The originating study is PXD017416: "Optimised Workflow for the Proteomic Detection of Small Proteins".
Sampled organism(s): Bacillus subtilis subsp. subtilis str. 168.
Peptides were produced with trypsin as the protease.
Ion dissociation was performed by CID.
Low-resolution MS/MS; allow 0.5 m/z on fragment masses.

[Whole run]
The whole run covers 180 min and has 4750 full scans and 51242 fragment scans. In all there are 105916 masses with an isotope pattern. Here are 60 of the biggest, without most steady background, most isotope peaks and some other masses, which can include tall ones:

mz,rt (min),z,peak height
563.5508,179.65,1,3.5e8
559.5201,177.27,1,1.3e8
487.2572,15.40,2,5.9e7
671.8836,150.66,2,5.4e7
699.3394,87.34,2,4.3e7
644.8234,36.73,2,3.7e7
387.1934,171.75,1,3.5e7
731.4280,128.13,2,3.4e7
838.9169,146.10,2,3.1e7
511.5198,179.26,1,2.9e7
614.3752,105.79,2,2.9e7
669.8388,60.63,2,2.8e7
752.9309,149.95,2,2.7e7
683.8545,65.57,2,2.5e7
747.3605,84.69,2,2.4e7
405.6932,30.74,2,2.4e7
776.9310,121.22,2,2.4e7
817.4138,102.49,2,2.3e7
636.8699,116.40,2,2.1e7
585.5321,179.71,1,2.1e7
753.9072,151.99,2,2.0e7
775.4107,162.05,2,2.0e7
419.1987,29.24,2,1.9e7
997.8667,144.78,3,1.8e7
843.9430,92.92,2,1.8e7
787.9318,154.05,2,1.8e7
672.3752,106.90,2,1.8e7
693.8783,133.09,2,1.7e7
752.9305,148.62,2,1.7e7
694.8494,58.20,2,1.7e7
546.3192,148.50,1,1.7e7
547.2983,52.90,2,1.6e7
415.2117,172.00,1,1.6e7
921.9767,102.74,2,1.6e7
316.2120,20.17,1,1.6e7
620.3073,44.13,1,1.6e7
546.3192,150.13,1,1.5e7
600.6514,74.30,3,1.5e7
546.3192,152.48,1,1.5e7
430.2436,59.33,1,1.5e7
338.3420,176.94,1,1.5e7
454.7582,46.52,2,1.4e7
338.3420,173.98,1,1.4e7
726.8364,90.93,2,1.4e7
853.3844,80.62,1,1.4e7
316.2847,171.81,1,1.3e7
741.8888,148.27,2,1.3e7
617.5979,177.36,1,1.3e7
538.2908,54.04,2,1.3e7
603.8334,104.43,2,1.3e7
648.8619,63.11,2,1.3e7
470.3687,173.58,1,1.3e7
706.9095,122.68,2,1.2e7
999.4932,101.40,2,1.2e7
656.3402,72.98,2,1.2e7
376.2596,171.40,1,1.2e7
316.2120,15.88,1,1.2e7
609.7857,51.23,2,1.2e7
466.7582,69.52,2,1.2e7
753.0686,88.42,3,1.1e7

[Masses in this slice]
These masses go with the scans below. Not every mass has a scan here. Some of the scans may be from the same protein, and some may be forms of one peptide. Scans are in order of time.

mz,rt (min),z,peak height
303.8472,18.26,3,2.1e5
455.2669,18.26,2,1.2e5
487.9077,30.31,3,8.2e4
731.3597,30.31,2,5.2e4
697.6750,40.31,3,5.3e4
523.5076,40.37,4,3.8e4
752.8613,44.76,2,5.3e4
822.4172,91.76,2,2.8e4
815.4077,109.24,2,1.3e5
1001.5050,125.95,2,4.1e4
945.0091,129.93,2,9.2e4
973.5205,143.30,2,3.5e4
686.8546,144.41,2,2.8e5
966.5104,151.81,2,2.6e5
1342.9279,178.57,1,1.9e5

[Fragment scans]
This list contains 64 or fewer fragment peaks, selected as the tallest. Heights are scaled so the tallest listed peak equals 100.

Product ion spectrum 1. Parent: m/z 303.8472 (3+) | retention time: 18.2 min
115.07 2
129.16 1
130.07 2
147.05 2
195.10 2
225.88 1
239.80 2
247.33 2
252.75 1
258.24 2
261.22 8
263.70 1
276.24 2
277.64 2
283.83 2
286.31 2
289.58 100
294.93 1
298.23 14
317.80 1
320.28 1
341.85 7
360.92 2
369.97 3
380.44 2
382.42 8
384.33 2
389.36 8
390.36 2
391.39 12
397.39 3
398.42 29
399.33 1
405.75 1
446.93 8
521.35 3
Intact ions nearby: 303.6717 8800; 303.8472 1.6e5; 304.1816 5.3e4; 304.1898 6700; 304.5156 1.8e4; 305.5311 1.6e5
Rank 1: [+43.0058]-AIRHLEK
ID confidence: fairly confident
Source protein: Uridylate kinase (pyrH, O31749)
Fragment assignments: 147.05: y1 | 261.22: b4^2 | 298.23: parent-H2O^3 | 341.85: y5^2 | 382.42: b6^2 | 384.33: b3 | 398.42: y6^2 | 521.35: b4

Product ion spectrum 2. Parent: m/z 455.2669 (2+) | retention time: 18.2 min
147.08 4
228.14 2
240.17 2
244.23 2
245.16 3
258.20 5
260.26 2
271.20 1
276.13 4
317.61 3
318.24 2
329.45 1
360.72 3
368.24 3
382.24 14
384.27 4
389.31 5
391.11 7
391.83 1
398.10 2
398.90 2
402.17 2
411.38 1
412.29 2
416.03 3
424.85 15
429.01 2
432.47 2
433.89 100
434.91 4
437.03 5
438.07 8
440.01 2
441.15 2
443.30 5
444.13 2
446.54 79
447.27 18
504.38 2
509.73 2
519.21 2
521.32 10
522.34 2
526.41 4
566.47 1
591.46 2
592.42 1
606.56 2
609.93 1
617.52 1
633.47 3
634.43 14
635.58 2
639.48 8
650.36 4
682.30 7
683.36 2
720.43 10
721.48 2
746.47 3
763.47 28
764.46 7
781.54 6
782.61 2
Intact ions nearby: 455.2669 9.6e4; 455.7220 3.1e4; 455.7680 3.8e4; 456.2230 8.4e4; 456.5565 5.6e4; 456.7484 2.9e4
Same neutral mass as scan 1, in a different charge state and at about the same time. The peaks in common include that scan's b3, b4, b6^2 and y1.
Rank 1: [+43.0058]-AIRHLEK
ID confidence: fairly confident
Source protein: Uridylate kinase (pyrH, O31749)
Fragment assignments: 147.08: y1 | 228.14: b2 | 258.20: y2-H2O | 276.13: y2 | 382.24: b6^2 | 384.27: b3 | 389.31: y3 | 446.54: parent-H2O^2 | 521.32: b4 | 522.34: b4 13C | 526.41: y4 | 634.43: b5 | 635.58: b5 13C | 746.47: b6-NH3 | 763.47: b6 | 764.46: b6 13C

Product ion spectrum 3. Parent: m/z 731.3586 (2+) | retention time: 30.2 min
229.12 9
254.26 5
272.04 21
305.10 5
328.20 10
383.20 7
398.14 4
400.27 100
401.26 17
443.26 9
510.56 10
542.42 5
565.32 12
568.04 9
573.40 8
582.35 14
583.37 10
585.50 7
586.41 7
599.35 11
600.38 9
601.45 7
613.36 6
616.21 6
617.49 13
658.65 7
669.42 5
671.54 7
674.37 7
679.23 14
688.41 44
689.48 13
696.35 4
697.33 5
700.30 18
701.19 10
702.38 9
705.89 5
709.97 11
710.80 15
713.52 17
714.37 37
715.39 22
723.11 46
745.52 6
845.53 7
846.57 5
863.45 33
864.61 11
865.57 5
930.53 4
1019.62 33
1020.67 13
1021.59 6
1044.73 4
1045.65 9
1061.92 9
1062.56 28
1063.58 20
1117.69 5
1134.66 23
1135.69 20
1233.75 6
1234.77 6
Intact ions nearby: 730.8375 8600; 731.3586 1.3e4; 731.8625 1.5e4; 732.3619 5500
Rank 1: NNVDGVYNADPRK
ID confidence: confident
Source protein: Uridylate kinase (pyrH, O31749)
Fragment assignments: 229.12: b2 | 328.20: b3 | 400.27: y3 | 401.26: y3 13C | 443.26: b4 | 510.56: y9^2 | 568.04: y10^2 | 582.35: b6-NH3 | 586.41: y5 | 599.35: b6 | 617.49: y11^2 | 674.37: y12^2 | 700.30: y6 | 701.19: y6 13C | 745.52: b7-NH3 | 845.53: y7-H2O | 863.45: y7 | 864.61: y7 13C | 930.53: b9-NH3 | 1019.62: y9 | 1020.67: y9 13C | 1062.56: b10 | 1063.58: b10 13C | 1117.69: y10-NH3 | 1134.66: y10 | 1135.69: y10 13C | 1233.75: y11 | 1234.77: y11 13C

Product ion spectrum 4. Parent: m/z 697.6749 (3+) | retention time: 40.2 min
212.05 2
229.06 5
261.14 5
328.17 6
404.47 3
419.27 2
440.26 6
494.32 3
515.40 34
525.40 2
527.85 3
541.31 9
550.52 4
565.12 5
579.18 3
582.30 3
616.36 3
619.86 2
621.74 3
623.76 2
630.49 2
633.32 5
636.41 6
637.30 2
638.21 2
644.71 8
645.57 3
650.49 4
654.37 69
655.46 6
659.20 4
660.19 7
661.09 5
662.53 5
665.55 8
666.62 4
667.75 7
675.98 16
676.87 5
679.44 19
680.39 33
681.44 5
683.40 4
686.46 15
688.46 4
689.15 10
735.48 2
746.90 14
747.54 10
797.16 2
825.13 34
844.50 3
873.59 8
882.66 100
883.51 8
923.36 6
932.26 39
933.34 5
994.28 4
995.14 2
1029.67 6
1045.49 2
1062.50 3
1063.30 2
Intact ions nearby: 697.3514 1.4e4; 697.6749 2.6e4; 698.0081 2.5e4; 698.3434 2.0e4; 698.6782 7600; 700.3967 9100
Against scan 3, this peptide measures about 629.30 Da heavier. Recurring here: scan 3's b2, b3 and b10. Moved by the same mass, divided by the ion's charge: that scan's y3 to 1029.67 (y9 here), y9^2 to 825.13 (y15^2 here), y10^2 to 882.66 (y16^2 here), y11^2 to 932.26 (y17^2 here).
Rank 1: NNVDGVYNADPRKDESAVK
ID confidence: confident
Source protein: Uridylate kinase (pyrH, O31749)
Fragment assignments: 212.05: b2-NH3 | 229.06: b2 | 328.17: b3 | 515.40: y9^2 | 582.30: b6-NH3 | 665.55: y12^2 | 746.90: y13^2 | 825.13: y15^2 | 844.50: b15^2 | 882.66: y16^2 | 932.26: y17^2 | 1029.67: y9 | 1062.50: b10 | 1063.30: b10 13C

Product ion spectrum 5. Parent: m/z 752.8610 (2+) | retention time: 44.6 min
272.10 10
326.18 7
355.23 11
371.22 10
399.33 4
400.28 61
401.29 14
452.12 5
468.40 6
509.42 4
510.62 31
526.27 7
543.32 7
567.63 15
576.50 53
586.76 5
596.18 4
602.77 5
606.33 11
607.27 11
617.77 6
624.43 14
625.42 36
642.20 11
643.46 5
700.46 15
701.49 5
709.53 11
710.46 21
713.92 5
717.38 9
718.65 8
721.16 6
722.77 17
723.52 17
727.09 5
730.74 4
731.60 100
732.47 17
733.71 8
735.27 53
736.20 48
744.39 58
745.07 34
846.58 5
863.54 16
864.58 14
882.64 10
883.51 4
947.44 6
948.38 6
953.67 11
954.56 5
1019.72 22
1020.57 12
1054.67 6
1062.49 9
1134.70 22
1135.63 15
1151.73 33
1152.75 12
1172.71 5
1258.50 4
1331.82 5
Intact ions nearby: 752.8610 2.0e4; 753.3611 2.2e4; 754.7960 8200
Relative to scan 3, this peptide measures about 43.00 Da heavier. The peaks in common include scan 3's y3, y6, y7, y9, y9^2 and y10. Shifted by that mass: scan 3's b2 to 272.10, b3 to 371.22, b6 to 642.20.
Rank 1: [+43.0058]-NNVDGVYNADPRK
ID confidence: leaning
Source protein: Uridylate kinase (pyrH, O31749), if the peptide is right
Fragment assignments: 272.10: b2 | 371.22: b3 | 400.28: y3 | 401.29: y3 13C | 468.40: b4-H2O | 510.62: y9^2 | 526.27: b5-NH3 | 543.32: b5 | 624.43: b6-H2O | 625.42: b6-NH3 | 642.20: b6 | 700.46: y6 | 701.49: y6 13C | 846.58: y7-NH3 | 863.54: y7 | 1019.72: y9 | 1020.57: y9 13C | 1134.70: y10 | 1135.63: y10 13C

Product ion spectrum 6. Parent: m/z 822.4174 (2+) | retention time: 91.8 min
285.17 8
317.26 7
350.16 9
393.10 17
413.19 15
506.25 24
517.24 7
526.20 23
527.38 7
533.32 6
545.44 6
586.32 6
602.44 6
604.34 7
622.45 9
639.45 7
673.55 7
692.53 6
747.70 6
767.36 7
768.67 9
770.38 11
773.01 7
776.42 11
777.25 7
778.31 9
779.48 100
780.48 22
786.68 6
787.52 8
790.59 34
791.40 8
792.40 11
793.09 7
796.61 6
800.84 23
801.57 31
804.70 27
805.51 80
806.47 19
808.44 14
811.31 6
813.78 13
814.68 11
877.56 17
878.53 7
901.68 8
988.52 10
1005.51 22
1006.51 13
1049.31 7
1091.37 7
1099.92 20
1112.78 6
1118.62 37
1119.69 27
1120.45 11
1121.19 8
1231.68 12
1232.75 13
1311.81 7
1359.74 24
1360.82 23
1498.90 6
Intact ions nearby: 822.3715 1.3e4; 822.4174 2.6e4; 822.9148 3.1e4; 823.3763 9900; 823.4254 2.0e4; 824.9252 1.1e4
Rank 1: [+57.0215]-NIGAILQTDQAEADK
ID confidence: leaning
Source protein: Flotillin-like protein FloA (floA, P54466), if the peptide is right
Fragment assignments: 285.17: b2 | 413.19: b4 | 533.32: y5 | 622.45: b6-NH3 | 639.45: b6 | 767.36: b7 | 776.42: y7 | 813.78: parent-H2O^2 | 877.56: y8 | 878.53: y8 13C | 988.52: y9-NH3 | 1005.51: y9 | 1006.51: y9 13C | 1118.62: y10 | 1119.69: y10 13C | 1231.68: y11 | 1311.81: b12 | 1359.74: y13 | 1360.82: y13 13C

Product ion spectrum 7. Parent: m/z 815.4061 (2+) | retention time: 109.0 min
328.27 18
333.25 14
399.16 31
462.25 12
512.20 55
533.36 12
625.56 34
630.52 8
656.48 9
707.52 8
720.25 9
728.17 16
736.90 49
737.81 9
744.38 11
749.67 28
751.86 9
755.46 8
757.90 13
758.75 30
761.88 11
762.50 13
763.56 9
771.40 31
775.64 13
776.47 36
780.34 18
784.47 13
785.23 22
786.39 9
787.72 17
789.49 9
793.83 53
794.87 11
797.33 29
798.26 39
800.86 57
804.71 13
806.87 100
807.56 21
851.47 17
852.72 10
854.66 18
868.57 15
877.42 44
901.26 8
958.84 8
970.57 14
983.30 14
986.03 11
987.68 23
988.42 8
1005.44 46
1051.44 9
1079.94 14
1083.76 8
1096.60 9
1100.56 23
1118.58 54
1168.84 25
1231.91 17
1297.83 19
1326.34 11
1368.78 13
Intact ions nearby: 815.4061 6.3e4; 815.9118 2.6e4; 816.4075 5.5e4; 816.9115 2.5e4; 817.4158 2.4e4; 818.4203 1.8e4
Rank 1: [+43.0058]-NIGAILQTDQAEADK
ID confidence: fairly confident
Source protein: Flotillin-like protein FloA (floA, P54466)
Fragment assignments: 328.27: b3 | 333.25: y3 | 399.16: b4 | 462.25: y4 | 512.20: b5 | 533.36: y5 | 625.56: b6 | 736.90: y14^2 | 776.47: y7 | 806.87: parent-H2O^2 | 854.66: b8 | 877.42: y8 | 1005.44: y9 | 1100.56: y10-H2O | 1118.58: y10 | 1168.84: b11 | 1231.91: y11 | 1297.83: b12 | 1368.78: b13

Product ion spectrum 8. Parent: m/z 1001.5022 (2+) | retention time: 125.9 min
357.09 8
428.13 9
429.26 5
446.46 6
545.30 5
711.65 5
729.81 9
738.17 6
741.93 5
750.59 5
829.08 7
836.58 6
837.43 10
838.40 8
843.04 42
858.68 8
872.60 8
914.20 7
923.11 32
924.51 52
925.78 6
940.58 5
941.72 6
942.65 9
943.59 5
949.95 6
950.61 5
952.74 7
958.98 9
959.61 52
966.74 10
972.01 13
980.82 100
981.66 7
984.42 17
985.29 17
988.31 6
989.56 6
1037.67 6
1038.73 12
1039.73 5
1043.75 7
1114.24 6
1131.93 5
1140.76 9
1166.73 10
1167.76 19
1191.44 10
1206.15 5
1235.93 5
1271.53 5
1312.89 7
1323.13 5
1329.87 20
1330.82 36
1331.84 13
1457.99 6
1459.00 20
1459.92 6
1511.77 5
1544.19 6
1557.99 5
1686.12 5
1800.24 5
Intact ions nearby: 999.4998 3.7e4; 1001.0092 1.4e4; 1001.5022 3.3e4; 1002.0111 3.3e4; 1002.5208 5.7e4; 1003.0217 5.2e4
Rank 1: [+43.0058]-DESAVKYESLSYLDVLK
ID confidence: doubtful
Source protein: Uridylate kinase (pyrH, O31749), if the peptide is right
Fragment assignments: 357.09: b3-H2O | 428.13: b4-H2O | 446.46: b4 | 545.30: b5 | 729.81: y12^2 | 750.59: y6 | 836.58: b7 | 837.43: y7 | 950.61: y8 | 1037.67: y9 | 1166.73: y10 | 1329.87: y11 | 1457.99: y12 | 1511.77: b13-NH3

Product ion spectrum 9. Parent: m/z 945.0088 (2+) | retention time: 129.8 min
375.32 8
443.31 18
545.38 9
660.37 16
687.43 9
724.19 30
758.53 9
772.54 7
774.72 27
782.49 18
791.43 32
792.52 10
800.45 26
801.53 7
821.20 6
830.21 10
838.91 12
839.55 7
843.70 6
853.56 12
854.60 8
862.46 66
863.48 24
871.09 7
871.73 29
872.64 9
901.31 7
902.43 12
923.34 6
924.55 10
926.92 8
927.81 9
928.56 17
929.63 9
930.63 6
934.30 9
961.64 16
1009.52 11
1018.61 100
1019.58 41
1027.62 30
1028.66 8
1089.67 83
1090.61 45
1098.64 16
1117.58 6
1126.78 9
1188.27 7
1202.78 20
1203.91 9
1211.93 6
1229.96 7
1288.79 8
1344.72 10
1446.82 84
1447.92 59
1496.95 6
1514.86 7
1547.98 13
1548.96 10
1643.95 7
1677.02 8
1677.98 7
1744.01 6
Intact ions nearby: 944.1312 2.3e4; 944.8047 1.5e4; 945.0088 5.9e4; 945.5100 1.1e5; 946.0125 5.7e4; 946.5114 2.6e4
Rank 1: VIETPFIAGVAMDGIEVK
ID confidence: confident
Source protein: Flotillin-like protein FloA (floA, P54466)
Fragment assignments: 375.32: y3 | 443.31: b4 | 545.38: y5 | 660.37: y6 | 687.43: b6 | 724.19: y14^2 | 772.54: a7 | 774.72: y15^2 | 782.49: b7-H2O | 791.43: y7 | 792.52: y7 13C | 800.45: b7 | 801.53: b7 13C | 830.21: y16-H2O^2 | 838.91: y16^2 | 843.70: a8 | 853.56: b8-H2O | 854.60: b8-H2O 13C | 862.46: y8 | 863.48: y8 13C | 871.73: b8 | 872.64: b8 13C | 928.56: b9 | 929.63: b9 13C | 961.64: y9 | 1018.61: y10 | 1019.58: y10 13C | 1027.62: b10 | 1028.66: b10 13C | 1089.67: y11 | 1090.61: y11 13C | 1098.64: b11 | 1202.78: y12 | 1203.91: y12 13C | 1344.72: b13 | 1446.82: y14 | 1447.92: y14 13C | 1496.95: b15-H2O | 1514.86: b15 | 1547.98: y15 | 1548.96: y15 13C | 1643.95: b16 | 1677.02: y16 | 1677.98: y16 13C

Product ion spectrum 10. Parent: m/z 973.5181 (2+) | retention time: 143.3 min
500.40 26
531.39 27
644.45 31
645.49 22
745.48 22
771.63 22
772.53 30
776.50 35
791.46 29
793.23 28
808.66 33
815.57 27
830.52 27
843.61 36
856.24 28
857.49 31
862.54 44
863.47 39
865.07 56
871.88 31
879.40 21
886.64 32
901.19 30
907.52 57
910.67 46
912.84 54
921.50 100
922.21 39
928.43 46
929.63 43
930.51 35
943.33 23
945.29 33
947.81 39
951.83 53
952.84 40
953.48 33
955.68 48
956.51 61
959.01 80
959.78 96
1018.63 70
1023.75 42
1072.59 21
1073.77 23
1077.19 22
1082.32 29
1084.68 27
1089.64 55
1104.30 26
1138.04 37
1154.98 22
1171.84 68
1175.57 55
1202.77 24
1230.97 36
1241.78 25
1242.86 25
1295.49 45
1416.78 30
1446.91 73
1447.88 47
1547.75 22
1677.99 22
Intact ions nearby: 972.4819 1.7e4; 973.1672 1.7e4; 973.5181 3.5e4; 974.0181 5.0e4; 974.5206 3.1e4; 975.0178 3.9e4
Rank 1: [+57.0215]-VIETPFIAGVAMDGIEVK
ID confidence: doubtful
Source protein: Flotillin-like protein FloA (floA, P54466), if the peptide is right
Fragment assignments: 500.40: b4 | 791.46: y7 | 857.49: b7 | 862.54: y8 | 910.67: b8-H2O | 1018.63: y10 | 1072.59: y11-NH3 | 1084.68: b10 | 1089.64: y11 | 1202.77: y12 | 1446.91: y14 | 1447.88: y14 13C | 1547.75: y15

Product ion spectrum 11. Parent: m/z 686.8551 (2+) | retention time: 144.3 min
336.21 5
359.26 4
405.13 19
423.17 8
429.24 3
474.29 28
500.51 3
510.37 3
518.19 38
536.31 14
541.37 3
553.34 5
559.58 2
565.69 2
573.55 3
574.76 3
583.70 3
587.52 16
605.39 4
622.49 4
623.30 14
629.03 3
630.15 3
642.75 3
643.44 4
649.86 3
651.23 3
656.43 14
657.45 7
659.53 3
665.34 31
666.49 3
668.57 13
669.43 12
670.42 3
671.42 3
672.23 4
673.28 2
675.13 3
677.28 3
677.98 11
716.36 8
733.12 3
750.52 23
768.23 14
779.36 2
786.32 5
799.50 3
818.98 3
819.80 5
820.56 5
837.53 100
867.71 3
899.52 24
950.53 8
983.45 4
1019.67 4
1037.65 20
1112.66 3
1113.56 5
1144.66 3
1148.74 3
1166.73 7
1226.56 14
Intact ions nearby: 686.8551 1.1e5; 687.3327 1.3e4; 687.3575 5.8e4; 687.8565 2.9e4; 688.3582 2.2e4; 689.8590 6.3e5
Rank 1: [+43.0058]-YESLSYLDVLK
ID confidence: fairly confident
Source protein: Uridylate kinase (pyrH, O31749)
Fragment assignments: 336.21: b2 | 359.26: y3 | 405.13: b3-H2O | 423.17: b3 | 474.29: y4 | 518.19: b4-H2O | 536.31: b4 | 587.52: y5 | 605.39: b5-H2O | 623.30: b5 | 677.98: parent-H2O^2 | 750.52: y6 | 768.23: b6-H2O | 786.32: b6 | 820.56: y7-NH3 | 837.53: y7 | 899.52: b7 | 950.53: y8 | 1019.67: y9-H2O | 1037.65: y9 | 1113.56: b9 | 1148.74: y10-H2O | 1166.73: y10 | 1226.56: b10

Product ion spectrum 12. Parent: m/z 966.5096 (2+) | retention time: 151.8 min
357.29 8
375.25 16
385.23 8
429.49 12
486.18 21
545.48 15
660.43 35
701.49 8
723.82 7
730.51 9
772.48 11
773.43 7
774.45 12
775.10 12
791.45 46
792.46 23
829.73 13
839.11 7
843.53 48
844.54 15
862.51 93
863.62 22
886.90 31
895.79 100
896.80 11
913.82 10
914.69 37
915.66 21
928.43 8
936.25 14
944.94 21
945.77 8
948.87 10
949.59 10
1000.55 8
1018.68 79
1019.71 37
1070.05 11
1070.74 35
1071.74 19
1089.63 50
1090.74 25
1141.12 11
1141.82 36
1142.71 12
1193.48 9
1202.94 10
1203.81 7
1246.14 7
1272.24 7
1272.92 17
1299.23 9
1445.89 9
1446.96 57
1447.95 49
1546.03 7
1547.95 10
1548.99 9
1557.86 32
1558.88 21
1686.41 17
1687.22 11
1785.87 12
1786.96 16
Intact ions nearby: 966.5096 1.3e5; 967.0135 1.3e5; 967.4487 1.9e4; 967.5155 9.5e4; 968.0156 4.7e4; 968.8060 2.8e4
Against scan 9, the neutral mass is about 43.00 Da heavier. Recurring here: scan 9's y8, y10, y11, y12, y14, y14^2, y15 and y16^2. Shifted by that mass: scan 9's b4 to 486.18, b6 to 730.51, b7 to 843.53, b8 to 914.69, b10 to 1070.74.
Rank 1: [+43.0058]-VIETPFIAGVAMDGIEVK
ID confidence: fairly confident
Source protein: Flotillin-like protein FloA (floA, P54466)
Fragment assignments: 375.25: y3 | 385.23: b3 | 486.18: b4 | 545.48: y5 | 660.43: y6 | 723.82: y14^2 | 730.51: b6 | 774.45: y7-NH3 or y15^2 | 791.45: y7 | 792.46: y7 13C | 839.11: y16^2 | 843.53: b7 | 844.54: b7 13C | 862.51: y8 | 863.62: y8 13C | 895.79: y17^2 | 914.69: b8 | 915.66: b8 13C | 1000.55: y10-H2O | 1018.68: y10 | 1019.71: y10 13C | 1070.74: b10 | 1071.74: b10 13C | 1089.63: y11 | 1090.74: y11 13C | 1141.82: b11 | 1142.71: b11 13C | 1202.94: y12 | 1203.81: y12 13C | 1272.92: b12 | 1446.96: y14 | 1447.95: y14 13C | 1547.95: y15 | 1548.99: y15 13C | 1557.86: b15 | 1558.88: b15 13C | 1785.87: b17 | 1786.96: b17 13C

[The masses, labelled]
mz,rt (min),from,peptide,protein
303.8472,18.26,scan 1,[+43.0058]-AIRHLEK,pyrH
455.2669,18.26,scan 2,[+43.0058]-AIRHLEK,pyrH
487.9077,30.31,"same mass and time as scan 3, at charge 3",NNVDGVYNADPRK,pyrH
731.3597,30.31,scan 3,NNVDGVYNADPRK,pyrH
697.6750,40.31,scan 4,NNVDGVYNADPRKDESAVK,pyrH
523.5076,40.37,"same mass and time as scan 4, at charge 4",NNVDGVYNADPRKDESAVK,pyrH
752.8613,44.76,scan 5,[+43.0058]-NNVDGVYNADPRK (uncertain),"pyrH, if the peptide is right"
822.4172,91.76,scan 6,[+57.0215]-NIGAILQTDQAEADK (uncertain),"floA, if the peptide is right"
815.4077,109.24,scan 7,[+43.0058]-NIGAILQTDQAEADK,floA
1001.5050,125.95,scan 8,[+43.0058]-DESAVKYESLSYLDVLK (only a guess),"pyrH, if the peptide is right"
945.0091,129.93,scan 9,VIETPFIAGVAMDGIEVK,floA
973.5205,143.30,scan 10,[+57.0215]-VIETPFIAGVAMDGIEVK (only a guess),"floA, if the peptide is right"
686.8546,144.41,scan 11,[+43.0058]-YESLSYLDVLK,pyrH
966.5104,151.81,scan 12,[+43.0058]-VIETPFIAGVAMDGIEVK,floA
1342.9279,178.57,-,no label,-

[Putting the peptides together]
- Scans 1, 2, 3, 4 and 11: 4 peptides of Uridylate kinase (pyrH, O31749). These scans cover residues 119-125 and 163-192 of its 240 residues. Scans 5 and 8 may belong here too.
- Scans 7, 9 and 12: 2 peptides of Flotillin-like protein FloA (floA, P54466). These scans cover residues 132-149 and 230-244 of its 331 residues. Scans 6 and 10 may belong here too.